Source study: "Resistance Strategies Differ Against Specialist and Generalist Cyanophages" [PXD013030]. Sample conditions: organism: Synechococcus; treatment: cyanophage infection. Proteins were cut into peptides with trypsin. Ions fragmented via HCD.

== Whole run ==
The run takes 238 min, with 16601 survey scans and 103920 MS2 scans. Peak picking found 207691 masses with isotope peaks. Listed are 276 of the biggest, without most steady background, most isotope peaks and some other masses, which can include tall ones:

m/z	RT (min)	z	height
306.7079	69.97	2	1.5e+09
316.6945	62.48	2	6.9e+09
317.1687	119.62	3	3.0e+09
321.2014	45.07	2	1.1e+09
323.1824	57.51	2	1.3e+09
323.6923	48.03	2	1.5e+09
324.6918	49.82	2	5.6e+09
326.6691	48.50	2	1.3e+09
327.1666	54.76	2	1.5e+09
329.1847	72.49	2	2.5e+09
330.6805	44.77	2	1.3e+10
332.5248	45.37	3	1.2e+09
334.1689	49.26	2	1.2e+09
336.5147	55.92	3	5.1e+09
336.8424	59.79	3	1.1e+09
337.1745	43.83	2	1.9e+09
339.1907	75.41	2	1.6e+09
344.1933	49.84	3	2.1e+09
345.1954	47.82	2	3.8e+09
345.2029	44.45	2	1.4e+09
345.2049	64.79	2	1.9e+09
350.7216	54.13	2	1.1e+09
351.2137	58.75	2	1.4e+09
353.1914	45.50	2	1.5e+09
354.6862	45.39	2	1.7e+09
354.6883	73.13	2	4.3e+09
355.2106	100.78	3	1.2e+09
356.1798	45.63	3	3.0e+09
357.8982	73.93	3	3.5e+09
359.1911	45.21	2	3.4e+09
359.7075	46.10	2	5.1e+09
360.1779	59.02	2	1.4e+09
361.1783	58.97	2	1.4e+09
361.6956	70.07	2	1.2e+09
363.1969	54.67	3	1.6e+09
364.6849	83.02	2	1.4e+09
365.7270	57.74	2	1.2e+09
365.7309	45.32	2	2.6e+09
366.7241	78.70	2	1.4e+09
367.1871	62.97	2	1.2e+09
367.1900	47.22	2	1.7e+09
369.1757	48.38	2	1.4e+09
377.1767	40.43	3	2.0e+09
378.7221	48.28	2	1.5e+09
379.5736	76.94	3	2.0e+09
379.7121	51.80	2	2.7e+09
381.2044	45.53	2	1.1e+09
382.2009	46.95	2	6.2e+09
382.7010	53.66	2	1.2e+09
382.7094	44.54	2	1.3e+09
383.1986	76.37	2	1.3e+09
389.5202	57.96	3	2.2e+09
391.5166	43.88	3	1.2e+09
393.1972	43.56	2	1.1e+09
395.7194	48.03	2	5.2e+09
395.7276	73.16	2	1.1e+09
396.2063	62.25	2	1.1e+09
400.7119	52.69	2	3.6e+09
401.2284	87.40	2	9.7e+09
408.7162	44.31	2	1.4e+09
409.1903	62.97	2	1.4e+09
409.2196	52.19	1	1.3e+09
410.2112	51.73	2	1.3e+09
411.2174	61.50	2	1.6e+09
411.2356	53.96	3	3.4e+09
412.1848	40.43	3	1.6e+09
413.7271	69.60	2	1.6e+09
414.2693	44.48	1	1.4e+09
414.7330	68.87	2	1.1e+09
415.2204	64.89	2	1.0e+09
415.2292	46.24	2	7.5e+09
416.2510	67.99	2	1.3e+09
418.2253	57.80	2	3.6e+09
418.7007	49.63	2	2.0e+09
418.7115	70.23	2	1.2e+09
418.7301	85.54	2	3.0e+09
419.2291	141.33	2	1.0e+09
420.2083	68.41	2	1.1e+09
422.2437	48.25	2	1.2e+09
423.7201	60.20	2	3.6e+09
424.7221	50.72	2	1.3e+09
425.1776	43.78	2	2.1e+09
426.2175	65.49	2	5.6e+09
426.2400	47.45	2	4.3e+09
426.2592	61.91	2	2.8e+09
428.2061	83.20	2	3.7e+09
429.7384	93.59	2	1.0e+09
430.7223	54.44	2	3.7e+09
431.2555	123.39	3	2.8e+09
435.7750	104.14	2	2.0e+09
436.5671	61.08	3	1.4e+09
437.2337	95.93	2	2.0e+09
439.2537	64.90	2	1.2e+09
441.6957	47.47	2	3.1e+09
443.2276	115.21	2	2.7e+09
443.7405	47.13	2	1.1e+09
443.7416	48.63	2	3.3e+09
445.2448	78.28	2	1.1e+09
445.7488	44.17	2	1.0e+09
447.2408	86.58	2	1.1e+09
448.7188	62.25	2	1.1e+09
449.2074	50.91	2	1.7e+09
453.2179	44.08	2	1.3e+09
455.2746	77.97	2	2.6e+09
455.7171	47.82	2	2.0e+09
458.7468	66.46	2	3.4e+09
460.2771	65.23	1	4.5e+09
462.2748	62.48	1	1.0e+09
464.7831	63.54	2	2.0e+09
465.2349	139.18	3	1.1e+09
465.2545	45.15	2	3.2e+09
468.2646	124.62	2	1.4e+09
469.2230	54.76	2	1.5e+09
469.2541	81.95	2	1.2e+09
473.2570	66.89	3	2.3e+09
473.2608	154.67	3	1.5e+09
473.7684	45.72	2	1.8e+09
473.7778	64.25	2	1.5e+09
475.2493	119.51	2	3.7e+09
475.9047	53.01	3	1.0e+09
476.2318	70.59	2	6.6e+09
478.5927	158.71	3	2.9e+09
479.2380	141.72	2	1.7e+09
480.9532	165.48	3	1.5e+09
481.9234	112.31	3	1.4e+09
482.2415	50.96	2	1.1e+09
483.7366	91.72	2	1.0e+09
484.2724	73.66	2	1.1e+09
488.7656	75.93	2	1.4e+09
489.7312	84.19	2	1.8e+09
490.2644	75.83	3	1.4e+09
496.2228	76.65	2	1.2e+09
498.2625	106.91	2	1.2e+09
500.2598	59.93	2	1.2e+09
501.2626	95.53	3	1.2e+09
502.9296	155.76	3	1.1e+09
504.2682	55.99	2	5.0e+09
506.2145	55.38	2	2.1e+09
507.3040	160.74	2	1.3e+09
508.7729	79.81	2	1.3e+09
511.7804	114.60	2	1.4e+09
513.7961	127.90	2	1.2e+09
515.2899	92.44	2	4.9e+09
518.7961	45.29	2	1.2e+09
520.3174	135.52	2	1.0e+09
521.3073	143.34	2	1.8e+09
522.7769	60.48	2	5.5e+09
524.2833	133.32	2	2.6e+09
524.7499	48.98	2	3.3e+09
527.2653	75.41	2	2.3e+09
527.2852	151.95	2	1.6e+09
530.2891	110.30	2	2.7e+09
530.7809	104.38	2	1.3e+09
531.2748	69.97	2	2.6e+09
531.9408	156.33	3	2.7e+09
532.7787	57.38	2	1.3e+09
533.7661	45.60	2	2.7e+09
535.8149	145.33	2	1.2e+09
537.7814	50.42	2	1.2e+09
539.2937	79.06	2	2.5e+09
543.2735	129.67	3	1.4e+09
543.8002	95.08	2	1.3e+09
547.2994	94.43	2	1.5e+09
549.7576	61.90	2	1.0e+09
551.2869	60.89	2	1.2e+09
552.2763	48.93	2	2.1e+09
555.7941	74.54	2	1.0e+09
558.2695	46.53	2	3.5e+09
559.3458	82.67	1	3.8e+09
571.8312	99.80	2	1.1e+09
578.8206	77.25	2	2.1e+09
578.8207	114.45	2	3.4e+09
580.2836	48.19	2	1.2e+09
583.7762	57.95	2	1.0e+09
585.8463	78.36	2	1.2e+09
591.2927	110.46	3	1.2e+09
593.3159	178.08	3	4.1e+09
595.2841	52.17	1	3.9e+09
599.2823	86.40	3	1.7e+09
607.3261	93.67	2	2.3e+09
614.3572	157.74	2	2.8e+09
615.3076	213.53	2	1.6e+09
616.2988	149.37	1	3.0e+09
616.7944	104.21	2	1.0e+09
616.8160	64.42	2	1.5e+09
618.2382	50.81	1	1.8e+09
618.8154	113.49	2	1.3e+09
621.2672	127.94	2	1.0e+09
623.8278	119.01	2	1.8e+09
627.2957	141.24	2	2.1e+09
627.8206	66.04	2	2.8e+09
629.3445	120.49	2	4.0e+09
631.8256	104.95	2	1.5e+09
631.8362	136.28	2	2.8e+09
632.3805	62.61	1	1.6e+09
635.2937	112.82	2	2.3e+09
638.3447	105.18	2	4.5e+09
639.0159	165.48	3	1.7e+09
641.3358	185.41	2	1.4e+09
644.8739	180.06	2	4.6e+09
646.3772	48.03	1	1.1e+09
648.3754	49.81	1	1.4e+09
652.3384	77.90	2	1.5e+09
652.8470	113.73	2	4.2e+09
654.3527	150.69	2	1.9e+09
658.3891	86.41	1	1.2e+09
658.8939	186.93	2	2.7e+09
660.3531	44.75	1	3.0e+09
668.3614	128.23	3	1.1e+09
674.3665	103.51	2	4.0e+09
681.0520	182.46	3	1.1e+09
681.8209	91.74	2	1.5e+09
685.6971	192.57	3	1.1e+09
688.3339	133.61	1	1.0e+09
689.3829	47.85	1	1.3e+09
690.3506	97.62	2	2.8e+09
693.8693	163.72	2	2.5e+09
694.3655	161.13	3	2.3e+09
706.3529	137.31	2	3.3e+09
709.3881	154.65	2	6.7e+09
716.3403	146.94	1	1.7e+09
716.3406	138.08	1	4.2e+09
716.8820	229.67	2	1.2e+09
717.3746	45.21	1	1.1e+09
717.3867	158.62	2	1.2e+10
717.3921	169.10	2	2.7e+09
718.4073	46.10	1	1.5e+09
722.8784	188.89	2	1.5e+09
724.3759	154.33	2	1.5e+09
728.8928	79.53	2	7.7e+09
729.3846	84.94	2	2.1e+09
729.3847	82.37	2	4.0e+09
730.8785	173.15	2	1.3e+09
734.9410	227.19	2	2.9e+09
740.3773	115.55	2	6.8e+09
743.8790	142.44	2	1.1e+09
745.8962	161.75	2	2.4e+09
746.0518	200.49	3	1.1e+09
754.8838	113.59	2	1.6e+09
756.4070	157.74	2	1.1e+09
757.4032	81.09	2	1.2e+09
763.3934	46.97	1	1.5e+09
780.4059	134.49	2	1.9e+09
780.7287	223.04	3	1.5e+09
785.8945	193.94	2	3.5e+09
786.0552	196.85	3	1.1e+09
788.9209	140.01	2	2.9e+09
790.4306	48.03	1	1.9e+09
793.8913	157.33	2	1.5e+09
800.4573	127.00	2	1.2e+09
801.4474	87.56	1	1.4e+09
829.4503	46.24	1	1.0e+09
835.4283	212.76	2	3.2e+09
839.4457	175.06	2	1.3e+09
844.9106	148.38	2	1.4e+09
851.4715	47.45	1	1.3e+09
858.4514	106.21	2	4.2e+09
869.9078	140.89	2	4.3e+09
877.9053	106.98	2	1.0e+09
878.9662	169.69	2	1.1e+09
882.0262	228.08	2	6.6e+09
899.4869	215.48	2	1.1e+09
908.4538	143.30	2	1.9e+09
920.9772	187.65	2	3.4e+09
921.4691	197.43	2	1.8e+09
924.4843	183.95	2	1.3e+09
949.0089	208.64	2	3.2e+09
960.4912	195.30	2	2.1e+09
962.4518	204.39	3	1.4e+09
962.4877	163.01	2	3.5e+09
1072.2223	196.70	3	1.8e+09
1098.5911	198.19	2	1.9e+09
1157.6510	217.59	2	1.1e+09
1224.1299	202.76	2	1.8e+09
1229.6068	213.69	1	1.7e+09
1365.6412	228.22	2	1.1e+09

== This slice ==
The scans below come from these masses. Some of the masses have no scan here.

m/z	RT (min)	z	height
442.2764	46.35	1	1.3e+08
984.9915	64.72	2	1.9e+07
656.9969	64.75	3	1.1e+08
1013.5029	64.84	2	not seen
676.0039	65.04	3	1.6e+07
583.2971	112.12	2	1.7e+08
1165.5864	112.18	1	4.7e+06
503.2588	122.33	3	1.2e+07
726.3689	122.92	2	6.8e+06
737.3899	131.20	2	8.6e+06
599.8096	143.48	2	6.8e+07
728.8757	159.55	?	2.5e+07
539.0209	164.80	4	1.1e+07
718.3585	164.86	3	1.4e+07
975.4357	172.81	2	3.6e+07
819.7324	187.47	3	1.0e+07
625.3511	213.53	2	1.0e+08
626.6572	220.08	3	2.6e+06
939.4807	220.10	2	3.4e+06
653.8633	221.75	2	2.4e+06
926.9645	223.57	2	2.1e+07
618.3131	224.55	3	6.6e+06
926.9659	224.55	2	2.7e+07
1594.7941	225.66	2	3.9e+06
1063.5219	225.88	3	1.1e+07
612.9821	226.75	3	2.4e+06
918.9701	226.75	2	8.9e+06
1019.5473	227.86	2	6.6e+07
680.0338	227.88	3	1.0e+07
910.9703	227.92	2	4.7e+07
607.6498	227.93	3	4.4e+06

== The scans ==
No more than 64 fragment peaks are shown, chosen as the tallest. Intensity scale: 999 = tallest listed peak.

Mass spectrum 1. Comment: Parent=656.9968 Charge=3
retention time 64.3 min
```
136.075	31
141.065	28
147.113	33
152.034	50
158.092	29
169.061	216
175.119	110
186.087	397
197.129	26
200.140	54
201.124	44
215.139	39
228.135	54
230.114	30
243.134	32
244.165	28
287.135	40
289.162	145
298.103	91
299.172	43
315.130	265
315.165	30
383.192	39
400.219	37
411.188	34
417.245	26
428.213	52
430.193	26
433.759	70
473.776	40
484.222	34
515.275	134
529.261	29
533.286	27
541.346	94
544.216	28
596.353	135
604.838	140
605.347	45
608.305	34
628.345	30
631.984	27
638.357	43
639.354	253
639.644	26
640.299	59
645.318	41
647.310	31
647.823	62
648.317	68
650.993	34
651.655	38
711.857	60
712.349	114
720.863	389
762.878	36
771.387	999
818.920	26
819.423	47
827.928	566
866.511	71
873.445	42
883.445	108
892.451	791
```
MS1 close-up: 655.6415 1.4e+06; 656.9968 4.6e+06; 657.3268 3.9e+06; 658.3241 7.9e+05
Potential peptides: {"GQELTQPADRPTSSPQTR": "very strong, 99%"}
What each peak is: 158.092 [a2], 169.061 [b2-NH3], 175.119 [y1], 186.087 [b2], 197.129 [internal LT-H2O], 215.139 [internal LT], 230.114 [internal TQ], 243.134 [internal EL], 287.135 [a3], 298.103 [b3-NH3], 315.130 [b3], 400.219 [a4], 411.188 [b4-NH3], 428.213 [b4], 515.275 [y9 2+], 529.261 [b5], 608.305 [y11 2+], 640.299 [b6-NH3], 647.823 [b12 2+], 648.317 [y12-NH3 2+], 650.993 [p-H2O 3+], 711.857 [y13-H2O 2+], 712.349 [y13-NH3 2+], 720.863 [y13 2+], 762.878 [y14-NH3 2+], 771.387 [y14 2+], 818.920 [y15-H2O 2+], 819.423 [y15-NH3 2+], 827.928 [y15 2+], 873.445 [y8], 883.445 [y16-H2O 2+], 892.451 [y16 2+]

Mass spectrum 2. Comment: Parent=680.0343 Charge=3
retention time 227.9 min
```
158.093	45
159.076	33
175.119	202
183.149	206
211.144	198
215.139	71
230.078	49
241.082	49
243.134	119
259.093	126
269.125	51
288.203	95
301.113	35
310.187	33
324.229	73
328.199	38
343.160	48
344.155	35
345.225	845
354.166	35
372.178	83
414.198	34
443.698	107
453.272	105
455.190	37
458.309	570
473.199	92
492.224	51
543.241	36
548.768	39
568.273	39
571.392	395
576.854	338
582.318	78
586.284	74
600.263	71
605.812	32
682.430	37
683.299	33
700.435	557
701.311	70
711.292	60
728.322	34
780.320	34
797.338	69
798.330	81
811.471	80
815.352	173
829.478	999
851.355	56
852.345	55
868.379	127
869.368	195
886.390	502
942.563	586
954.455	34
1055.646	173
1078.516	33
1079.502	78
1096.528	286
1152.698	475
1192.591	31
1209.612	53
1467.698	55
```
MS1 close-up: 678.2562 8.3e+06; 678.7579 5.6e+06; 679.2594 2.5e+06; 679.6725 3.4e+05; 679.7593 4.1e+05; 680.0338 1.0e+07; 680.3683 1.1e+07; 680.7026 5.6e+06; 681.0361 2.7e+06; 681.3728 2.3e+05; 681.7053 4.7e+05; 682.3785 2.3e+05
Potential peptides: {"ASQGELDNAPLIEEILGLR": "very strong, 99%"}
What each peak is: 158.093 [y1-NH3], 159.076 [b2], 175.119 [y1], 183.149 [internal PL-CO], 211.144 [internal PL], 215.139 [internal EL-CO], 230.078 [internal DN], 241.082 [internal EE-H2O], 243.134 [internal EL], 259.093 [internal EE], 269.125 [b3-H2O], 288.203 [y2], 301.113 [internal DNA], 324.229 [internal PLI], 328.199 [y3-NH3], 343.160 [internal LDN], 344.155 [b4], 345.225 [y3], 354.166 [internal IEE-H2O], 372.178 [internal IEE], 414.198 [internal LDNA], 453.272 [internal PLIE], 455.190 [b5-H2O], 458.309 [y4], 473.199 [b5], 568.273 [b6-H2O], 571.392 [y5], 576.854 [y10 2+], 586.284 [b6], 682.430 [y6-H2O], 683.299 [b7-H2O], 700.435 [y6], 701.311 [b7], 797.338 [b8-H2O], 798.330 [b8-NH3], 811.471 [y7-H2O], 815.352 [b8], 829.478 [y7], 868.379 [b9-H2O], 869.368 [b9-NH3], 886.390 [b9], 942.563 [y8], 1055.646 [y9], 1078.516 [b11-H2O], 1079.502 [b11-NH3], 1096.528 [b11], 1152.698 [y10], 1192.591 [b12-NH3], 1209.612 [b12], 1467.698 [b14]

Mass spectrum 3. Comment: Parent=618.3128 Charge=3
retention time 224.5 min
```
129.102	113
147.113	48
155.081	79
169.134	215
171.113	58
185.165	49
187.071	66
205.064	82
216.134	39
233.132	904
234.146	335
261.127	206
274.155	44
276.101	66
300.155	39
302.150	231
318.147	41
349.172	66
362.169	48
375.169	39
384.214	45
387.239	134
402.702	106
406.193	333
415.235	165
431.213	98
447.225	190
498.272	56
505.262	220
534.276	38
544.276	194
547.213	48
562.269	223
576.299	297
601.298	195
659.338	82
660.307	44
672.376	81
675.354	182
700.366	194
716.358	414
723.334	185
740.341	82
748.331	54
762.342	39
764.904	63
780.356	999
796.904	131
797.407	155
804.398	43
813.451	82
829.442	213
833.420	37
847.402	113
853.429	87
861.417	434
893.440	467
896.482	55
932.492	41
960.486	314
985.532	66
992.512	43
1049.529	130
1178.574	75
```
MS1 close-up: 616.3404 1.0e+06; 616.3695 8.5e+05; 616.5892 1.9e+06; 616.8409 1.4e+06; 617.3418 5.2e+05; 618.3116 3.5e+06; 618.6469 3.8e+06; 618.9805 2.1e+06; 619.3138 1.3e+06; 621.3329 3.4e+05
Potential peptides: {"M(+15.99)IPGFIEGVIGM(+15.99)AVGDSK": "very strong, 99%"}
What each peak is: 129.102 [y1-H2O], 147.113 [y1], 155.081 [internal PG], 171.113 [internal IG], 187.071 [internal EG], 205.064 [internal GM(+15.99)], 216.134 [y2-H2O], 233.132 [a2], 234.146 [y2], 261.127 [b2], 276.101 [internal GM(+15.99)A], 300.155 [internal IEG], 302.150 [internal PGF], 318.147 [internal IGM(+15.99)], 349.172 [y3], 362.169 [y7 2+], 375.169 [internal GM(+15.99)AV], 406.193 [y4], 415.235 [internal IPGF], 447.225 [y9 2+], 498.272 [b5-CH4SO], 505.262 [y5], 534.276 [a5], 544.276 [internal PGFIE], 562.269 [b5], 576.299 [y6], 601.298 [internal PGFIEG], 659.338 [y7-CH4SO], 675.354 [b6], 716.358 [y8-CH4SO], 723.334 [y7], 762.342 [y8-H2O], 764.904 [y16-CH4SO 2+], 780.356 [y8], 796.904 [y16 2+], 797.407 [y16 2+ M+1], 804.398 [b7], 829.442 [y9-CH4SO], 833.420 [a8], 861.417 [b8], 893.440 [y9], 896.482 [b9-CH4SO], 932.492 [a9], 960.486 [b9], 985.532 [y11-CH4SO], 992.512 [y10], 1049.529 [y11], 1178.574 [y12]

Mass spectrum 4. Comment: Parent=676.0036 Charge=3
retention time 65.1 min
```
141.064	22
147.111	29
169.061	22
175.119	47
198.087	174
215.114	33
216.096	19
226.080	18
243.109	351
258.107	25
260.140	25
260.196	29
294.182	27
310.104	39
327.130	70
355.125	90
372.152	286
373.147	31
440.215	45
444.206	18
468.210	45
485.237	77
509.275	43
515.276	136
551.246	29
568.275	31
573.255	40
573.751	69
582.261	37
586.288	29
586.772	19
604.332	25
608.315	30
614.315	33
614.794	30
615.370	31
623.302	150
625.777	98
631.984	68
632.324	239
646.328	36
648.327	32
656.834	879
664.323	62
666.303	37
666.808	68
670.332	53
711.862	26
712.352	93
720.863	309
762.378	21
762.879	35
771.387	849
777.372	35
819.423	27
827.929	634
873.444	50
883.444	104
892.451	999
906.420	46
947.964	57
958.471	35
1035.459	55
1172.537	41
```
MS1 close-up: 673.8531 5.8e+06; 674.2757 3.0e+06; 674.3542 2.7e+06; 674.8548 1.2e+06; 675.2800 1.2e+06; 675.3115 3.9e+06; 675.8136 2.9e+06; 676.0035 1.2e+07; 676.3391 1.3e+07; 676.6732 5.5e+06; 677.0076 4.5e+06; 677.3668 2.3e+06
Against scan 1, this peptide measures about 57.02 Da heavier. Recurring here: scan 1's y1, y8, y9 2+, y13 2+, y14 2+, y15 2+ and y16 2+. Shifted by that mass: that scan's b2 to 243.109, b3 to 372.152, b4 to 485.237, b5 to 586.288.
Potential peptides: {"(+57.02)-GQELTQPADRPTSSPQTR": "weak, 55%"}
What each peak is: 175.119 [y1], 215.114 [a2], 226.080 [b2-NH3], 243.109 [b2], 258.107 [internal QE], 355.125 [b3-NH3], 372.152 [b3], 468.210 [b4-NH3], 485.237 [b4], 515.276 [y9 2+], 568.275 [b5-H2O], 586.288 [b5], 648.327 [y12-NH3 2+], 656.834 [y12 2+], 670.332 [p-NH3 3+], 711.862 [y13-H2O 2+], 712.352 [y13-NH3 2+], 720.863 [y13 2+], 762.378 [y14-H2O 2+], 762.879 [y14-NH3 2+], 771.387 [y14 2+], 819.423 [y15-NH3 2+], 827.929 [y15 2+], 873.444 [y8], 883.444 [y16-H2O 2+], 892.451 [y16 2+], 947.964 [y17-NH3 2+]

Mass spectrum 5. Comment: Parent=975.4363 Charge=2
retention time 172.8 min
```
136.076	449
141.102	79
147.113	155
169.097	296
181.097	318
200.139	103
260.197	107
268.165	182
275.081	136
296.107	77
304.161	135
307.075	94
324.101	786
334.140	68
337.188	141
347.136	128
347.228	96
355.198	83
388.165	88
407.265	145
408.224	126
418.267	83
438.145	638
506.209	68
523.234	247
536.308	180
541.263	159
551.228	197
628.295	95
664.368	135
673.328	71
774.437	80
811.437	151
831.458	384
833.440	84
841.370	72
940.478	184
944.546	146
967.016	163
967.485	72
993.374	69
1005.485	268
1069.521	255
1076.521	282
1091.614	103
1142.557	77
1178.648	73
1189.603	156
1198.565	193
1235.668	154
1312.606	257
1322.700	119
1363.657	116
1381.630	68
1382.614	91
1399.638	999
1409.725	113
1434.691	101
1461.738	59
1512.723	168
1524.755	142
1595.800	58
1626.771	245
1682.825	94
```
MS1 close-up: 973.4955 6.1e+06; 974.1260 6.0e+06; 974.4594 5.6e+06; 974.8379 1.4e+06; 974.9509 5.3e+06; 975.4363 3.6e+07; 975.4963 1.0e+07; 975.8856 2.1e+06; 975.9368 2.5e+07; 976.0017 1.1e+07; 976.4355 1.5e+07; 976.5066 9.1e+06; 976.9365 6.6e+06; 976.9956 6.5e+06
Potential peptides: {"YC(+57.02)NISNEEEFQEFIK": "very strong, 99%"}
What each peak is: 136.076 [immonium Y], 147.113 [y1], 260.197 [y2], 275.081 [internal C(+57.02)N], 296.107 [a2], 324.101 [b2], 388.165 [internal C(+57.02)NI], 407.265 [y3], 438.145 [b3], 523.234 [a4], 536.308 [y4], 551.228 [b4], 664.368 [y5], 811.437 [y6], 940.478 [y7], 1069.521 [y8], 1198.565 [y9], 1312.606 [y10], 1381.630 [y11-H2O], 1382.614 [y11-NH3], 1399.638 [y11], 1512.723 [y12], 1626.771 [y13]

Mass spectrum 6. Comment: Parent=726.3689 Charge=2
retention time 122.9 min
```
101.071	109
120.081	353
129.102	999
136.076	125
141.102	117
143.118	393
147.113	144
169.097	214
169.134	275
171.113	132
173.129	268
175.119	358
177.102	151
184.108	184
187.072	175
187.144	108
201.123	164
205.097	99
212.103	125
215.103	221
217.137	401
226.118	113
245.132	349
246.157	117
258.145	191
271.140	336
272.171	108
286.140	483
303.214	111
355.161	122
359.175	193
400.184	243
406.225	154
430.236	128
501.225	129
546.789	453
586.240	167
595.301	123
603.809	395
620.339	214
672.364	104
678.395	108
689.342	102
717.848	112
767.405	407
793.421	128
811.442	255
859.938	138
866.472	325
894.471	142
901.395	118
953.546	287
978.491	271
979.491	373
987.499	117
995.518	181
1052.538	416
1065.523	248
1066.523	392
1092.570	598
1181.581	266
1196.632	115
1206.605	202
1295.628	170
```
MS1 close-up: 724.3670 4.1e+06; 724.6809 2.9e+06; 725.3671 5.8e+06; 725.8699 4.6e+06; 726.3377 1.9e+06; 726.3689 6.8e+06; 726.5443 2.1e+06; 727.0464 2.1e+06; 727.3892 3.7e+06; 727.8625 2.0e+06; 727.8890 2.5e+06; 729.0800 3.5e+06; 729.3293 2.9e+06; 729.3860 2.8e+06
Potential peptides: {"LMNPTTDVFEKR selected as M+1": "strong, 90%"}
What each peak is: 120.081 [immonium F], 175.119 [y1], 217.137 [a2], 245.132 [b2], 303.214 [y2], 359.175 [b3], 546.789 [y9 2+], 595.301 [y10-NH3 2+], 603.809 [y10 2+], 678.395 [y5], 793.421 [y6], 894.471 [y7], 978.491 [y8-NH3], 979.491 [y8-NH3 M+1], 995.518 [y8], 1092.570 [y9], 1206.605 [y10]

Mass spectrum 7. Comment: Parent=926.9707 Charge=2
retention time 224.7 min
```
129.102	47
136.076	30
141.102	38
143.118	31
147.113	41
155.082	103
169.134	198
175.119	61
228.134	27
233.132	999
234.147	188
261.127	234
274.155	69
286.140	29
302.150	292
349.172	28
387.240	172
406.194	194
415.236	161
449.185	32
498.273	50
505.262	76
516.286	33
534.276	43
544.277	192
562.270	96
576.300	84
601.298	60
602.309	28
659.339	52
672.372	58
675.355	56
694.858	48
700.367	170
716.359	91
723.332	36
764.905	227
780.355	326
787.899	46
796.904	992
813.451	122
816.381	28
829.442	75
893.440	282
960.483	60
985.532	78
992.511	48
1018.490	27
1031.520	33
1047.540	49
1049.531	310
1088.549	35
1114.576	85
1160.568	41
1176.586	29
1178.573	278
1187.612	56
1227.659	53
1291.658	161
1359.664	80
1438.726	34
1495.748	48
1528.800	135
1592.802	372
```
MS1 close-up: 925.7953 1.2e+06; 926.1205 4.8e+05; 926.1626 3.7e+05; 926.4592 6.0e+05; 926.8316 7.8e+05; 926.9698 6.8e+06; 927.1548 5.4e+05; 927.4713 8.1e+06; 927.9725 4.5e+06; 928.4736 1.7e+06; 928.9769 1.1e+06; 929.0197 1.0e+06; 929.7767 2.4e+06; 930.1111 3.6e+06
Same neutral mass as scan 3, in a different charge state and at about the same time. The peaks in common include scan 3's y6, y7, y8, y9, y10, y11, y12 and y16 2+.
Potential peptides: {"M(+15.99)IPGFIEGVIGM(+15.99)AVGDSK": "strong, 90%"}
What each peak is: 129.102 [y1-H2O], 147.113 [y1], 155.082 [internal PG], 228.134 [internal AVG], 233.132 [a2], 234.147 [y2], 261.127 [b2], 286.140 [internal EGV], 302.150 [internal PGF], 349.172 [y3], 406.194 [y4], 415.236 [internal IPGF], 498.273 [b5-CH4SO], 505.262 [y5], 534.276 [a5], 544.277 [internal PGFIE], 562.270 [b5], 576.300 [y6], 601.298 [internal PGFIEG], 659.339 [y7-CH4SO], 675.355 [b6], 716.359 [y8-CH4SO], 723.332 [y7], 764.905 [y16-CH4SO 2+], 780.355 [y8], 787.899 [y16-H2O 2+], 796.904 [y16 2+], 829.442 [y9-CH4SO], 893.440 [y9], 960.483 [b9], 985.532 [y11-CH4SO], 992.511 [y10], 1031.520 [y11-H2O], 1049.531 [y11], 1114.576 [y12-CH4SO], 1160.568 [y12-H2O], 1178.573 [y12], 1227.659 [y13-CH4SO], 1291.658 [y13], 1438.726 [y14], 1495.748 [y15], 1528.800 [y16-CH4SO], 1592.802 [y16]

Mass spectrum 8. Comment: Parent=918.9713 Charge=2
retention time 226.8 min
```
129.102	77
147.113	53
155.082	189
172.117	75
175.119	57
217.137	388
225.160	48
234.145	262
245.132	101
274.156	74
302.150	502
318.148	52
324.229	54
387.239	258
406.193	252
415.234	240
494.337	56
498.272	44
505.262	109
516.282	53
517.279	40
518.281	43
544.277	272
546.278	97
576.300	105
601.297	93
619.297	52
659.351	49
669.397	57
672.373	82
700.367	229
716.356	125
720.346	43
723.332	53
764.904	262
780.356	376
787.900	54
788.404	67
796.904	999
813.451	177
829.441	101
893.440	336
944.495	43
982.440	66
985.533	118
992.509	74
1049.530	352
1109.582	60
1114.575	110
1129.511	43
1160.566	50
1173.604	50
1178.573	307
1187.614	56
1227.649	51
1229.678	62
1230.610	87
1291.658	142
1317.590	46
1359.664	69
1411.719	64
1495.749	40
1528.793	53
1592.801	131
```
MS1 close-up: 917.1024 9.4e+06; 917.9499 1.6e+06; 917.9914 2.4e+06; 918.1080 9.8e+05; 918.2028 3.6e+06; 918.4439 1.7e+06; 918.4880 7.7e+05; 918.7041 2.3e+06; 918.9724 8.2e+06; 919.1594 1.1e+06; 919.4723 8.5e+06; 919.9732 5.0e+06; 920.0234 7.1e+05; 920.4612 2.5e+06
Relative to scan 3, the neutral mass is about 15.99 Da lighter. Shared peaks include scan 3's y6, y7, y8, y9, y10, y11, y12 and y16 2+. Moved by the same mass: that scan's b2 to 245.132, b5 to 546.278, b7 to 788.404, b9 to 944.495.
Potential peptides: {"MIPGFIEGVIGM(+15.99)AVGDSK": "very strong, 99%"}
What each peak is: 129.102 [y1-H2O], 147.113 [y1], 155.082 [internal PG], 217.137 [a2], 234.145 [y2], 245.132 [b2], 302.150 [internal PGF], 318.148 [internal IGM(+15.99)], 406.193 [y4], 415.234 [internal IPGF], 505.262 [y5], 518.281 [a5], 544.277 [internal PGFIE], 546.278 [b5], 576.300 [y6], 601.297 [internal PGFIEG], 716.356 [y8-CH4SO], 723.332 [y7], 764.904 [y16-CH4SO 2+], 780.356 [y8], 787.900 [y16-H2O 2+], 788.404 [b7], 796.904 [y16 2+], 829.441 [y9-CH4SO], 893.440 [y9], 944.495 [b9], 985.533 [y11-CH4SO], 992.509 [y10], 1049.530 [y11], 1114.575 [y12-CH4SO], 1160.566 [y12-H2O], 1178.573 [y12], 1291.658 [y13], 1495.749 [y15], 1528.793 [y16-CH4SO], 1592.801 [y16]

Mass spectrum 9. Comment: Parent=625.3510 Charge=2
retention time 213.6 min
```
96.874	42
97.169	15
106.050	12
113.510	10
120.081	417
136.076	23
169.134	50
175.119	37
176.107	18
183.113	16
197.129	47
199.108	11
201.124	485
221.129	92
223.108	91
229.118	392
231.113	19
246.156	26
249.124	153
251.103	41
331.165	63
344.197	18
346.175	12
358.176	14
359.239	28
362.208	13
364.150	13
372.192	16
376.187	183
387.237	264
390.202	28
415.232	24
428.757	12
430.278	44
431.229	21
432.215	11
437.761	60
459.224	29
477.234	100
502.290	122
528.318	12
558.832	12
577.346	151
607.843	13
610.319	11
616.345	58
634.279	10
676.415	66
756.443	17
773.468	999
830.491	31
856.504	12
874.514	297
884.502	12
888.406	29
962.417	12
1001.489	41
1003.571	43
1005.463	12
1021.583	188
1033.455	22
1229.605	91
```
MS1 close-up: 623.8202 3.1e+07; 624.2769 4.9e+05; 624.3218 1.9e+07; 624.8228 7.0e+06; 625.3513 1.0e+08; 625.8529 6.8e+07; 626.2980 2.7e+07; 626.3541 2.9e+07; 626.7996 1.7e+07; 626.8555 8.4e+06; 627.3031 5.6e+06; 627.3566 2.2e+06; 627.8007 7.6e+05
Potential peptides: {"DLFTPVFAIAR": "very strong, 99%"}
What each peak is: 120.081 [immonium F], 169.134 [internal PV-CO], 175.119 [y1], 197.129 [internal PV], 199.108 [internal TP], 201.124 [a2], 221.129 [internal FT-CO], 229.118 [b2], 231.113 [internal FT-H2O], 246.156 [y2], 249.124 [internal FT], 344.197 [internal PVF], 346.175 [internal FTP], 358.176 [b3-H2O], 359.239 [y3], 362.208 [internal LFT], 376.187 [b3], 387.237 [y7 2+], 415.232 [internal PVFA], 428.757 [y8-H2O 2+], 430.278 [y4], 437.761 [y8 2+], 459.224 [b4-H2O], 477.234 [b4], 502.290 [y9-H2O 2+], 528.318 [internal PVFAI], 558.832 [y10-H2O 2+], 577.346 [y5], 616.345 [p-H2O 2+], 676.415 [y6], 756.443 [y7-NH3], 773.468 [y7], 856.504 [y8-H2O], 874.514 [y8], 1003.571 [y9-H2O], 1021.583 [y9]

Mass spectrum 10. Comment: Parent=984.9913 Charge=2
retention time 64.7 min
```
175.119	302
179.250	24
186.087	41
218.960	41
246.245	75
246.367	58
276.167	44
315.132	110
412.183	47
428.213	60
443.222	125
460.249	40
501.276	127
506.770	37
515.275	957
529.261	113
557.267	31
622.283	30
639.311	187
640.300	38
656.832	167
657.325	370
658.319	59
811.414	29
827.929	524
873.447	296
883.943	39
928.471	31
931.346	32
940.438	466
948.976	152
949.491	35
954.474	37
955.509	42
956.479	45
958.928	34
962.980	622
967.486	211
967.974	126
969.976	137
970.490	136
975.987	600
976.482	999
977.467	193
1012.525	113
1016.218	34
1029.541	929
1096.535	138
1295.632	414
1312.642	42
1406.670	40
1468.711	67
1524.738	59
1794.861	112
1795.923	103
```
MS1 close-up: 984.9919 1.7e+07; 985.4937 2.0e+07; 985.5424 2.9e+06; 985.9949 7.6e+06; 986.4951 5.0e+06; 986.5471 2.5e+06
Same neutral mass as scan 1, at another charge and at about the same time. The peaks in common include that scan's b2, b3, b4, b5, y1, y8, y9 2+ and y15 2+.
Potential peptides: {"GQELTQPADRPTSSPQTR": "very strong, 99%"}
What each peak is: 175.119 [y1], 186.087 [b2], 276.167 [y2], 315.132 [b3], 412.183 [internal QPAD], 428.213 [b4], 501.276 [y4], 506.770 [y9-NH3 2+], 515.275 [y9 2+], 529.261 [b5], 639.311 [b6-H2O], 640.300 [b6-NH3], 656.832 [y12 2+], 657.325 [b6], 658.319 [y6-NH3], 827.929 [y15 2+], 873.447 [y8], 883.943 [y16-NH3 2+], 940.438 [b9], 956.479 [y17 2+], 975.987 [p-H2O 2+], 976.482 [p-NH3 2+], 1012.525 [y9-NH3], 1029.541 [y9], 1096.535 [b10], 1295.632 [y12-NH3], 1312.642 [y12], 1468.711 [b14], 1524.738 [y14-NH3], 1794.861 [b17]

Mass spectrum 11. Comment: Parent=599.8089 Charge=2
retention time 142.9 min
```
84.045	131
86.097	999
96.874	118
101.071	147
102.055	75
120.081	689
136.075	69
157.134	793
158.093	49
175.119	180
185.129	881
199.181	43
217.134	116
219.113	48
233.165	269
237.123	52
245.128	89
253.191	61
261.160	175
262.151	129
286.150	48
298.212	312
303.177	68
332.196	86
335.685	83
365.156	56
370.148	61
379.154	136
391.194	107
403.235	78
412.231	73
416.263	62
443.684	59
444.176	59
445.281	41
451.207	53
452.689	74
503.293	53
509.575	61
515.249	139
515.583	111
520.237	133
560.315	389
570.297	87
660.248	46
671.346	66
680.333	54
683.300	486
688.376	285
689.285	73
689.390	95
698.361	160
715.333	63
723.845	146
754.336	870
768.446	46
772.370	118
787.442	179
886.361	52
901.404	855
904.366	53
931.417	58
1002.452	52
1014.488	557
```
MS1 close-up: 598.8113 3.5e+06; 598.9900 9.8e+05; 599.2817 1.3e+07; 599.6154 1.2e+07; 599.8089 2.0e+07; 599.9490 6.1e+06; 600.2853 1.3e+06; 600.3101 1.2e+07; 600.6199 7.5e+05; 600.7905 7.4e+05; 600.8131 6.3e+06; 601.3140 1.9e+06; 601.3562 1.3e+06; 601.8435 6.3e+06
Potential peptides: {"AILFAYEESR": "very strong, 99%"}
What each peak is: 84.045 [immonium E-H2O], 86.097 [immonium L/I], 102.055 [immonium E], 120.081 [immonium F], 136.075 [immonium Y], 157.134 [a2], 158.093 [y1-NH3], 175.119 [y1], 185.129 [b2], 219.113 [internal FA], 233.165 [internal LF-CO], 261.160 [internal LF], 262.151 [y2], 298.212 [b3], 332.196 [internal LFA], 391.194 [y3], 445.281 [b4], 451.207 [y7 2+], 520.237 [y4], 683.300 [y5], 754.336 [y6], 901.404 [y7], 1014.488 [y8]

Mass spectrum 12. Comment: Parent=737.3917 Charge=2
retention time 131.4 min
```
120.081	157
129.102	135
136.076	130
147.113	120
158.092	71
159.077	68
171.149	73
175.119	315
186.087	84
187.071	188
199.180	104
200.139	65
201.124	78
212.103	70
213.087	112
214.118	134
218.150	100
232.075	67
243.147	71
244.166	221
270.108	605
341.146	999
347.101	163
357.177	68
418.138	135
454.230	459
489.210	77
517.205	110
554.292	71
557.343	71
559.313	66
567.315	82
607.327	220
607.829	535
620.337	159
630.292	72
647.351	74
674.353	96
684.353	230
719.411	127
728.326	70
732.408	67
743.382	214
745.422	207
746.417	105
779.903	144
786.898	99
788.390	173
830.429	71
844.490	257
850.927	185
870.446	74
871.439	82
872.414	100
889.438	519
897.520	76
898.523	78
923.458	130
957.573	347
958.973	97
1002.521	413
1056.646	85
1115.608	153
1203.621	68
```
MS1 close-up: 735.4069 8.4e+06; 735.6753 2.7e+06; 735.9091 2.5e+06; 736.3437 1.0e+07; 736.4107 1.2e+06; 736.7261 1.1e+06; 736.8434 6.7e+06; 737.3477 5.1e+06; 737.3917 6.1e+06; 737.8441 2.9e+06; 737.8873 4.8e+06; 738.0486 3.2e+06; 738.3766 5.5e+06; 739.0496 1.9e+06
Potential peptides: {"AC(+57.02)DAVIVSTPTLAR": "very strong, 99%"}
What each peak is: 158.092 [y1-NH3], 175.119 [y1], 232.075 [b2], 347.101 [b3], 418.138 [b4], 489.210 [a5], 517.205 [b5], 557.343 [y5], 630.292 [b6], 745.422 [y7], 844.490 [y8], 957.573 [y9], 1056.646 [y10]

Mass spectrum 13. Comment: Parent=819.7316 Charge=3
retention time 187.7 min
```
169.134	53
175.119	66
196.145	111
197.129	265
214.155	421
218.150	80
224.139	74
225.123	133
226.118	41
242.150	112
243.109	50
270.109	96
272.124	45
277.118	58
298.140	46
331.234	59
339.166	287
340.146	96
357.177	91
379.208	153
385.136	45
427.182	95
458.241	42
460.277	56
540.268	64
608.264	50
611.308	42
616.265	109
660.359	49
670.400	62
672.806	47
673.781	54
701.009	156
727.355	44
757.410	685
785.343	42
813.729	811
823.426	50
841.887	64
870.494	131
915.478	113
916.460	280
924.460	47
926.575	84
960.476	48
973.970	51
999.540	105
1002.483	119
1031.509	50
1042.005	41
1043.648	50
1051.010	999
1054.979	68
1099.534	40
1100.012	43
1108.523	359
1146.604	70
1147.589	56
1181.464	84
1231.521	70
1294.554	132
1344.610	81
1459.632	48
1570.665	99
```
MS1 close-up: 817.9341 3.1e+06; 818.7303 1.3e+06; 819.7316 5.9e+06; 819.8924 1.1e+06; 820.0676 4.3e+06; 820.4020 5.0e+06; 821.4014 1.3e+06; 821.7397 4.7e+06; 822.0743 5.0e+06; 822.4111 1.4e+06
Potential peptides: {"QIDPGDGEDRDLFELPAEELAK": "very strong, 99%"}
What each peak is: 214.155 [a2], 218.150 [y2], 224.139 [b2-H2O], 225.123 [b2-NH3], 242.150 [b2], 270.109 [internal DPG], 277.118 [internal FE], 298.140 [internal PAE], 331.234 [y3], 339.166 [b3-H2O], 340.146 [b3-NH3], 357.177 [b3], 379.208 [y7 2+], 385.136 [internal DPGD], 427.182 [internal PAEE], 460.277 [y4], 540.268 [internal PAEEL], 608.264 [b6-H2O], 611.308 [internal PAEELA], 660.359 [y6], 701.009 [y19 3+], 757.410 [y7], 785.343 [b14-H2O 2+], 813.729 [p-H2O 3+], 823.426 [y14 2+], 841.887 [b15-H2O 2+], 870.494 [y8], 916.460 [y16 2+], 973.970 [y17 2+], 999.540 [y9], 1002.483 [y18 2+], 1042.005 [y19-H2O 2+], 1051.010 [y19 2+], 1054.979 [b19-H2O 2+], 1100.012 [y20-NH3 2+], 1108.523 [y20 2+], 1146.604 [y10], 1181.464 [b11-NH3], 1294.554 [b12-NH3], 1570.665 [b14-NH3]

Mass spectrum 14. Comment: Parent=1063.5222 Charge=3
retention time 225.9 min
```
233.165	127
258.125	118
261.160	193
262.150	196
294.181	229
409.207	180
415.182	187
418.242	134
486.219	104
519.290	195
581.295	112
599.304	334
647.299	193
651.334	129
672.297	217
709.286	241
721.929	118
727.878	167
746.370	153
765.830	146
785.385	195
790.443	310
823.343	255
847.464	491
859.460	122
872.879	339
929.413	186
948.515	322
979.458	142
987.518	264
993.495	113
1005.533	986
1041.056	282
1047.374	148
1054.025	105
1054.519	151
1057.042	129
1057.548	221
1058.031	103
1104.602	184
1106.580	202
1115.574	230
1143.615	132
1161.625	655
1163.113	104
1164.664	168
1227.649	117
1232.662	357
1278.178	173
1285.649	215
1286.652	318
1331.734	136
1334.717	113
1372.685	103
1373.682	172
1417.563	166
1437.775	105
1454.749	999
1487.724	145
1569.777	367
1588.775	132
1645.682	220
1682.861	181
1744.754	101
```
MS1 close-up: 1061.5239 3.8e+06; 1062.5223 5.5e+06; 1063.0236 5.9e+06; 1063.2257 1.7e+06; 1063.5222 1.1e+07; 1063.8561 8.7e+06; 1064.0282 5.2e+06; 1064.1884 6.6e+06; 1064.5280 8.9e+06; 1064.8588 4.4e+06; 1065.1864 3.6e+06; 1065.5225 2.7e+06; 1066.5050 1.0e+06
Potential peptides: {"TTGPEIWNDC(+57.02)DGAIDVLVAGVGTGGTITGVSR": "very strong, 99%"}
What each peak is: 262.150 [y2], 418.242 [y4], 486.219 [b5], 519.290 [y5], 581.295 [b6-H2O], 599.304 [b6], 785.385 [b7], 790.443 [y8], 847.464 [y9], 948.515 [y10], 987.518 [y11-H2O], 1005.533 [y11], 1104.602 [y12], 1143.615 [y13-H2O], 1161.625 [y13], 1232.662 [y14], 1331.734 [y15], 1417.563 [b13], 1645.682 [b15], 1744.754 [b16]

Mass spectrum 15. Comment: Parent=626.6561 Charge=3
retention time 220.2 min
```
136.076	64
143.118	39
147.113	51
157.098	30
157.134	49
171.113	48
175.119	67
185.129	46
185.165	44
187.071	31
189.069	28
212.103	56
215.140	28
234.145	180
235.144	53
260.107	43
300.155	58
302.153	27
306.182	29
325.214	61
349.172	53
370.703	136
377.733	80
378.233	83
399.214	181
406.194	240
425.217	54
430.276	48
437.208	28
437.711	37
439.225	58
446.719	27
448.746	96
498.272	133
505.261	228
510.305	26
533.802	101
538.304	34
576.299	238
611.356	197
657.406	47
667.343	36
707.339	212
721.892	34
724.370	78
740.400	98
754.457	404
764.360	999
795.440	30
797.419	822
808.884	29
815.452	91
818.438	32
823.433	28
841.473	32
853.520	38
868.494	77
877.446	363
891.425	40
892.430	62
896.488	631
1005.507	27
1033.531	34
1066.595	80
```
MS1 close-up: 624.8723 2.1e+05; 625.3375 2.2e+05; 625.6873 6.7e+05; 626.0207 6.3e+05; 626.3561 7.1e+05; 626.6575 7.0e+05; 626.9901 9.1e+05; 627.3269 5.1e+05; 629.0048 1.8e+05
Relative to scan 7, the neutral mass is about 25.02 Da heavier. Shared peaks include that scan's y1, y2, y3, y4, y5 and y6.
Potential peptides: {"(+57.02)-MIPGFIEGVIGMAVGDSK": "strong, 90%"}
What each peak is: 147.113 [y1], 189.069 [b1], 234.145 [y2], 260.107 [internal GMA], 300.155 [internal IEG], 302.153 [b2], 349.172 [y3], 406.194 [y4], 439.225 [y9 2+], 505.261 [y5], 576.299 [y6], 707.339 [y7], 764.360 [y8], 877.446 [y9], 1033.531 [y11]

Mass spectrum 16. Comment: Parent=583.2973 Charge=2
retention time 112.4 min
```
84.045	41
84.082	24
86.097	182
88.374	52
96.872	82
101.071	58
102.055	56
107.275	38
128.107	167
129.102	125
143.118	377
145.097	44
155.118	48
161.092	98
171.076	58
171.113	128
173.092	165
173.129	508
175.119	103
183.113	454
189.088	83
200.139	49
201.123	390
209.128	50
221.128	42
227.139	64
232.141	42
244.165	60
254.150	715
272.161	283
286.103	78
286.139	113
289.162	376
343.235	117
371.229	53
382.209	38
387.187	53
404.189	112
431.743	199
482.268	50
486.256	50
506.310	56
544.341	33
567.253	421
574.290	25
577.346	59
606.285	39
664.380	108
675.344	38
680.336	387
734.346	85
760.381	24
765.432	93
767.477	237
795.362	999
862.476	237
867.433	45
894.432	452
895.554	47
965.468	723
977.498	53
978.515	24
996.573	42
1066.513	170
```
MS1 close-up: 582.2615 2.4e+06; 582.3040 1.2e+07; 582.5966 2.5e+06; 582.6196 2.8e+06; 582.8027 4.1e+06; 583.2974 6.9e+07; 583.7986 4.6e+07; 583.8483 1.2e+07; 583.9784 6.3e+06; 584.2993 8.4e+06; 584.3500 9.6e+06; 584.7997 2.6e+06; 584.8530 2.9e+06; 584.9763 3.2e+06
Potential peptides: {"VTAVDIYDGGR": "very strong, 99%"}
What each peak is: 86.097 [immonium L/I], 143.118 [internal AV-CO], 145.097 [internal TA-CO], 171.113 [internal AV], 173.092 [internal TA], 173.129 [a2], 175.119 [y1], 183.113 [b2-H2O], 201.123 [b2], 232.141 [y2], 244.165 [a3], 254.150 [b3-H2O], 272.161 [b3], 286.139 [internal AVD], 289.162 [y3], 343.235 [a4], 371.229 [b4], 387.187 [internal TAVD], 404.189 [y4], 486.256 [b5], 567.253 [y5], 574.290 [p-H2O 2+], 680.336 [y6], 795.362 [y7], 894.432 [y8], 965.468 [y9], 1066.513 [y10]

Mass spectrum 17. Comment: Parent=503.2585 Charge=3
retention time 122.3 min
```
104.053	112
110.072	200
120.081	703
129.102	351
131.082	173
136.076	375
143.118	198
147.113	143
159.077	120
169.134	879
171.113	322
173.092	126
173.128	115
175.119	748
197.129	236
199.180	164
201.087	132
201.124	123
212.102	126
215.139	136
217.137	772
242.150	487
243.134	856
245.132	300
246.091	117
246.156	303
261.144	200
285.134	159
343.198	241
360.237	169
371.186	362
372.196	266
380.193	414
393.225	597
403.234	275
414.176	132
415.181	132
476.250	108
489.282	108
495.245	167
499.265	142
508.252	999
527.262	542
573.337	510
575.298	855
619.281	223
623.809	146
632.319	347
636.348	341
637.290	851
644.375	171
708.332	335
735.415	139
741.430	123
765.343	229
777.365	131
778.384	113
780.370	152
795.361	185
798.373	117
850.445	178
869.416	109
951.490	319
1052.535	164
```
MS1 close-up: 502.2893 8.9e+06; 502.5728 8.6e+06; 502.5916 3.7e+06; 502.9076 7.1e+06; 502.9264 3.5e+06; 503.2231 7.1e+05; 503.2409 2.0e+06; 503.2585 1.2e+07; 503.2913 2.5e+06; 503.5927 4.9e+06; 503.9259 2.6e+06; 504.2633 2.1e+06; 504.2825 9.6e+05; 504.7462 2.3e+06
Potential peptides: {"LMNPTTDVFEK(+57.02)R": "strong, 90%"}
What each peak is: 104.053 [immonium M], 120.081 [immonium F], 175.119 [y1], 217.137 [a2], 245.132 [b2], 360.237 [y2], 415.181 [internal PTTD], 476.250 [y7 2+], 489.282 [y3], 575.298 [y9 2+], 623.809 [y10-NH3 2+], 632.319 [y10 2+], 636.348 [y4], 735.415 [y5], 850.445 [y6], 951.490 [y7], 1052.535 [y8]

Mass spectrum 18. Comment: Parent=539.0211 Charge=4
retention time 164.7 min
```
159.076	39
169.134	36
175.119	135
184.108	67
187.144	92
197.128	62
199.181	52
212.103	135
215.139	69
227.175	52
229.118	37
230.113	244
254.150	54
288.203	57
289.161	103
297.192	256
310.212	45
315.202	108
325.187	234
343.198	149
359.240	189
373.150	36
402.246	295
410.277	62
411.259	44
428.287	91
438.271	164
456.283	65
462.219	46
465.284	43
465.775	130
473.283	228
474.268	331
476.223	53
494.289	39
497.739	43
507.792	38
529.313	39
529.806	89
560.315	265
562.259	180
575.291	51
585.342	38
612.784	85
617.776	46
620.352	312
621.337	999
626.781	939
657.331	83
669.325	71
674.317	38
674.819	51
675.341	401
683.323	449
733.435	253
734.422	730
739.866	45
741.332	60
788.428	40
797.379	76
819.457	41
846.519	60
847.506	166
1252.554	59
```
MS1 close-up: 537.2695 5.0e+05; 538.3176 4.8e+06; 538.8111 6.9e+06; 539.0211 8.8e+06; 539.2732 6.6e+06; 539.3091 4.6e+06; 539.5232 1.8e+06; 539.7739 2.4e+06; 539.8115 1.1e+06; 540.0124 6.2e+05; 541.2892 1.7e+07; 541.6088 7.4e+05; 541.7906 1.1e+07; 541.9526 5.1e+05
Potential peptides: {"AGADSHRIDAEELLDSAINR": "very strong, 99%"}
What each peak is: 175.119 [y1], 289.161 [y2], 402.246 [y3], 462.219 [b9 2+], 473.283 [y4], 497.739 [b10 2+], 560.315 [y5], 562.259 [b11 2+], 617.776 [b12-H2O 2+], 626.781 [b12 2+], 657.331 [y6-H2O], 674.317 [b13-H2O 2+], 674.819 [b13-H2O 2+ M+1], 675.341 [y6], 683.323 [b13 2+], 739.866 [b14 2+], 788.428 [y7], 797.379 [b15 2+], 1252.554 [b12]
Probable second peptide in the scan: AGTLLFNALR, charge 2, m/z 538.32; its peaks: 230.113 [b3], 288.203 [y2], 343.198 [b4], 359.240 [y3], 456.283 [b5], 620.352 [y5], 733.435 [y6], 846.519 [y7]

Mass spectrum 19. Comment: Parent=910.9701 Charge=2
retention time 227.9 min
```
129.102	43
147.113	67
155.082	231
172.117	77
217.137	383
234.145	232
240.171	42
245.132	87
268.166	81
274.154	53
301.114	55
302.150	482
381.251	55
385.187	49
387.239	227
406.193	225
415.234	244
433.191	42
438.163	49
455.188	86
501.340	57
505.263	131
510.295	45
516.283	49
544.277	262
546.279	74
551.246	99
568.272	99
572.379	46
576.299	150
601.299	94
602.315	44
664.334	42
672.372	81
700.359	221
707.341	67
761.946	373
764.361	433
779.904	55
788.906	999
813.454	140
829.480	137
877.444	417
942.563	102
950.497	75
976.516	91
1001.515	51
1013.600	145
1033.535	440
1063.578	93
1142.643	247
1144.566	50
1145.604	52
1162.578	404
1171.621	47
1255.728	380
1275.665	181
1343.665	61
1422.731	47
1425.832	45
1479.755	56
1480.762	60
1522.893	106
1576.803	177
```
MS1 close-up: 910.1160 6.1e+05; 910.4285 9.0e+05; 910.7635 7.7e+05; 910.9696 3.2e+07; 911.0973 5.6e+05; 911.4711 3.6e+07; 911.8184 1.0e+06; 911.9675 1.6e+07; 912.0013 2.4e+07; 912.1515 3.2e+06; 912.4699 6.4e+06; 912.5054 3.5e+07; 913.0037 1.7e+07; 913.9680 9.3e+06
Against scan 15, this peptide measures about 57.02 Da lighter. Recurring here: scan 15's y2, y4, y5, y6, y7, y8, y9 and y11. Moved by the same mass: that scan's b2 to 245.132.
Potential peptides: {"MIPGFIEGVIGMAVGDSK": "very strong, 99%"}
What each peak is: 129.102 [y1-H2O], 147.113 [y1], 155.082 [internal PG], 217.137 [a2], 234.145 [y2], 245.132 [b2], 268.166 [internal IPG], 302.150 [internal PGF], 406.193 [y4], 415.234 [internal IPGF], 505.263 [y5], 544.277 [internal PGFIE], 546.279 [b5], 576.299 [y6], 601.299 [internal PGFIEG], 707.341 [y7], 764.361 [y8], 779.904 [y16-H2O 2+], 788.906 [y16 2+], 877.444 [y9], 976.516 [y10], 1033.535 [y11], 1144.566 [y12-H2O], 1162.578 [y12], 1275.665 [y13], 1422.731 [y14], 1479.755 [y15], 1480.762 [y15 M+1], 1576.803 [y16]

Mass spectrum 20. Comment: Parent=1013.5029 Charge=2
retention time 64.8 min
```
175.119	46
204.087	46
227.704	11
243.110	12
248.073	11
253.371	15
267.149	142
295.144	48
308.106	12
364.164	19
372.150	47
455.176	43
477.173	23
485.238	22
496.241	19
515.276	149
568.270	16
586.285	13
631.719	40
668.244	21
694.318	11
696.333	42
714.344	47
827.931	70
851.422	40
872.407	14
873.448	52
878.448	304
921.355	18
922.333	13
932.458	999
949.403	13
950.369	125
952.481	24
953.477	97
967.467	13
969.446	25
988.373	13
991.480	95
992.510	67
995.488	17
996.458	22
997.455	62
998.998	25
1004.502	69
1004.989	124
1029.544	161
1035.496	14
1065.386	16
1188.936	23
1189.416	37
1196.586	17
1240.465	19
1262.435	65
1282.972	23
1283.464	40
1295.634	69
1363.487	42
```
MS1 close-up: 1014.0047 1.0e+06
Potential peptides: {"(+57.02)-GQELTQPADRPTSSPQTR": "weak, 40%"}
What each peak is: 175.119 [y1], 243.110 [b2], 372.150 [b3], 485.238 [b4], 515.276 [y9 2+], 568.270 [b5-H2O], 586.285 [b5], 696.333 [b6-H2O], 714.344 [b6], 827.931 [y15 2+], 873.448 [y8], 997.455 [b9], 1004.502 [p-H2O 2+], 1004.989 [p-NH3 2+], 1029.544 [y9], 1295.634 [y12-NH3]

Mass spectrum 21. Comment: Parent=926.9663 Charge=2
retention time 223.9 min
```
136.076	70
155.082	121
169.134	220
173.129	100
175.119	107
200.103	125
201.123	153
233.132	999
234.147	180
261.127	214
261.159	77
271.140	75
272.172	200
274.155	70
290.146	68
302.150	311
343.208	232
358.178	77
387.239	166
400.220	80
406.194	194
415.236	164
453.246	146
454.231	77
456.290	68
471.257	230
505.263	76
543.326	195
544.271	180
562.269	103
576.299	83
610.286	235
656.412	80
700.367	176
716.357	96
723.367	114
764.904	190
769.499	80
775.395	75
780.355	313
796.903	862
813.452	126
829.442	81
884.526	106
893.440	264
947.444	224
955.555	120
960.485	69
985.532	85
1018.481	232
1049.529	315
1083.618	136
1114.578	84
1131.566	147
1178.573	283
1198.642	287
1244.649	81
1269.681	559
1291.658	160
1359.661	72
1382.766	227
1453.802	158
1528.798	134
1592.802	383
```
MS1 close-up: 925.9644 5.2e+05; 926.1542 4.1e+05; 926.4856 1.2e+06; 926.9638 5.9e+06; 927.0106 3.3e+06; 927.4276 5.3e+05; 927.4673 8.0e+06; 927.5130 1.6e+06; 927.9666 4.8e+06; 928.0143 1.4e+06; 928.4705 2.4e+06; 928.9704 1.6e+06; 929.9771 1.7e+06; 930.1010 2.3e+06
Same neutral mass as scan 3, in a different charge state. Shared peaks include scan 3's y4, y5, y6, y8, y9, y11, y12 and y16 2+.
Potential peptides: {"M(+15.99)IPGFIEGVIGM(+15.99)AVGDSK": "very strong, 99%"}
What each peak is: 233.132 [a2], 234.147 [y2], 261.127 [b2], 302.150 [internal PGF], 358.178 [b3], 406.194 [y4], 415.236 [internal IPGF], 505.263 [y5], 562.269 [b5], 576.299 [y6], 716.357 [y8-CH4SO], 764.904 [y16-CH4SO 2+], 780.355 [y8], 796.903 [y16 2+], 829.442 [y9-CH4SO], 893.440 [y9], 960.485 [b9], 985.532 [y11-CH4SO], 1049.529 [y11], 1114.578 [y12-CH4SO], 1178.573 [y12], 1291.658 [y13], 1528.798 [y16-CH4SO], 1592.802 [y16]

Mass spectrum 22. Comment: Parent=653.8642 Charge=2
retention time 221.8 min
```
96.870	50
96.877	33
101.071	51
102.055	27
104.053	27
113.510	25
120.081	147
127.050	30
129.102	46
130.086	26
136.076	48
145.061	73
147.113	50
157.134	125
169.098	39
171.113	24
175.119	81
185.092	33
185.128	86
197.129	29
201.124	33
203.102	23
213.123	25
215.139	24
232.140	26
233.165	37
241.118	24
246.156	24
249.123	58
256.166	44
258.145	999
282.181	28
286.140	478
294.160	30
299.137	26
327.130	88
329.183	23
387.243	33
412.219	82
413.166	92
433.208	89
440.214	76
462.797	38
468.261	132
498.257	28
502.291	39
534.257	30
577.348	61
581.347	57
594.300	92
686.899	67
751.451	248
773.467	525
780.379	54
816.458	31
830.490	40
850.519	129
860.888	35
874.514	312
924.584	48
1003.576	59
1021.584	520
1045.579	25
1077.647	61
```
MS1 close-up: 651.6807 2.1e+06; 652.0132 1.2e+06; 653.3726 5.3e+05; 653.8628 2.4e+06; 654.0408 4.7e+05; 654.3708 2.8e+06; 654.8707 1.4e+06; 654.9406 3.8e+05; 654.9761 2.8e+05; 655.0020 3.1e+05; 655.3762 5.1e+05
Potential peptides: {"(+57.02)-DLFTPVFAIAR": "weak, 40%", "D(+57.02)LFTPVFAIAR": "very weak, 20%"}
The fragments leave the site open.
What each peak is for the first candidate: 120.081 [immonium F], 145.061 [a1], 157.134 [internal AI-CO], 175.119 [y1], 185.128 [internal AI], 197.129 [internal PV], 246.156 [y2], 249.123 [internal FT], 256.166 [internal AIA], 258.145 [a2], 286.140 [b2], 433.208 [b3], 502.291 [y9-H2O 2+], 534.257 [b4], 577.348 [y5], 773.467 [y7], 874.514 [y8], 1003.576 [y9-H2O], 1021.584 [y9]

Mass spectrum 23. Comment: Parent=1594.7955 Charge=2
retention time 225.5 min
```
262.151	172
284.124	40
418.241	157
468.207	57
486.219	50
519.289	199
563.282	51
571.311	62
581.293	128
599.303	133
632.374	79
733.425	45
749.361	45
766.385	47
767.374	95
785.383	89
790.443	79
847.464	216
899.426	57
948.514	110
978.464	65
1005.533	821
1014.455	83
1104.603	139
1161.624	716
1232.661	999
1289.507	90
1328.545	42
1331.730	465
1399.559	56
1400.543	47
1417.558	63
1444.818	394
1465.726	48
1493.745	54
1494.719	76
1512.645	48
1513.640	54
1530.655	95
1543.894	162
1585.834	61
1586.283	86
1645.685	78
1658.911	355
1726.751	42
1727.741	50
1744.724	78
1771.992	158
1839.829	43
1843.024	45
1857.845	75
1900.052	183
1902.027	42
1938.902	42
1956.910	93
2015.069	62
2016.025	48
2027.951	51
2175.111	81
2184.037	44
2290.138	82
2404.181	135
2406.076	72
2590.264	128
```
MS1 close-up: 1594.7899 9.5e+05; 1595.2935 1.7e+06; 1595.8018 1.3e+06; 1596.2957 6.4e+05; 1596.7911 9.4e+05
Same neutral mass as scan 14, at another charge and at about the same time. The peaks in common include that scan's y8, y9, y10, y11, y12, y13, y14 and y15.
Potential peptides: {"TTGPEIWNDC(+57.02)DGAIDVLVAGVGTGGTITGVSR": "strong, 90%"}
What each peak is: 262.151 [y2], 284.124 [internal GPE], 418.241 [y4], 468.207 [b5-H2O], 486.219 [b5], 519.289 [y5], 571.311 [a6], 581.293 [b6-H2O], 599.303 [b6], 632.374 [y6], 733.425 [y7], 767.374 [b7-H2O], 785.383 [b7], 790.443 [y8], 847.464 [y9], 899.426 [b8], 948.514 [y10], 1005.533 [y11], 1014.455 [b9], 1104.603 [y12], 1161.624 [y13], 1232.661 [y14], 1289.507 [b11], 1331.730 [y15], 1399.559 [b13-H2O], 1400.543 [b13-NH3], 1444.818 [y16], 1493.745 [y30 2+], 1512.645 [b14-H2O], 1513.640 [b14-NH3], 1530.655 [b14], 1543.894 [y17], 1586.283 [p-NH3 2+], 1645.685 [b15], 1658.911 [y18], 1726.751 [b16-H2O], 1727.741 [b16-H2O M+1], 1771.992 [y19], 1839.829 [b17-H2O], 1843.024 [y20], 1857.845 [b17], 1900.052 [y21], 1938.902 [b18-H2O], 1956.910 [b18], 2015.069 [y22], 2027.951 [b19], 2175.111 [y23], 2184.037 [b21], 2290.138 [y24], 2404.181 [y25], 2590.264 [y26]

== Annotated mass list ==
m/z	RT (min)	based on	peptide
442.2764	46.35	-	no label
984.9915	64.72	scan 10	GQELTQPADRPTSSPQTR
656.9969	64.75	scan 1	GQELTQPADRPTSSPQTR
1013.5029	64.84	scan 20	(+57.02)-GQELTQPADRPTSSPQTR (only a guess)
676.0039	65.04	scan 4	(+57.02)-GQELTQPADRPTSSPQTR (uncertain)
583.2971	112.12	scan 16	VTAVDIYDGGR
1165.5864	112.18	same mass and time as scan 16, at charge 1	VTAVDIYDGGR
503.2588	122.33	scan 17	LMNPTTDVFEK(+57.02)R
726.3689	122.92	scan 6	LMNPTTDVFEKR selected as M+1
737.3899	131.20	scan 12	AC(+57.02)DAVIVSTPTLAR
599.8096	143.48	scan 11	AILFAYEESR
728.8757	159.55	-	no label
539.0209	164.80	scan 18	AGADSHRIDAEELLDSAINR
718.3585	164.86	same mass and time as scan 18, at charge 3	AGADSHRIDAEELLDSAINR
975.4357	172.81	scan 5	YC(+57.02)NISNEEEFQEFIK
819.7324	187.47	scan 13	QIDPGDGEDRDLFELPAEELAK
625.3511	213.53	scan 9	DLFTPVFAIAR
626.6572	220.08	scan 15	(+57.02)-MIPGFIEGVIGMAVGDSK
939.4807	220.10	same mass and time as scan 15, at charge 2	(+57.02)-MIPGFIEGVIGMAVGDSK
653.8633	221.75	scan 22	(+57.02)-DLFTPVFAIAR (only a guess)
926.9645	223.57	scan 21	M(+15.99)IPGFIEGVIGM(+15.99)AVGDSK
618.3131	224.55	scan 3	M(+15.99)IPGFIEGVIGM(+15.99)AVGDSK
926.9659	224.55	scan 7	M(+15.99)IPGFIEGVIGM(+15.99)AVGDSK
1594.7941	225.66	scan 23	TTGPEIWNDC(+57.02)DGAIDVLVAGVGTGGTITGVSR
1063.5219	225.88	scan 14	TTGPEIWNDC(+57.02)DGAIDVLVAGVGTGGTITGVSR
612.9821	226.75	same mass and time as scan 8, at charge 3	MIPGFIEGVIGM(+15.99)AVGDSK
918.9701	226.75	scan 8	MIPGFIEGVIGM(+15.99)AVGDSK
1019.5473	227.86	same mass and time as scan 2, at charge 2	ASQGELDNAPLIEEILGLR
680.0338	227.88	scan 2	ASQGELDNAPLIEEILGLR
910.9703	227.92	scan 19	MIPGFIEGVIGMAVGDSK
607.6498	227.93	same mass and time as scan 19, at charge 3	MIPGFIEGVIGMAVGDSK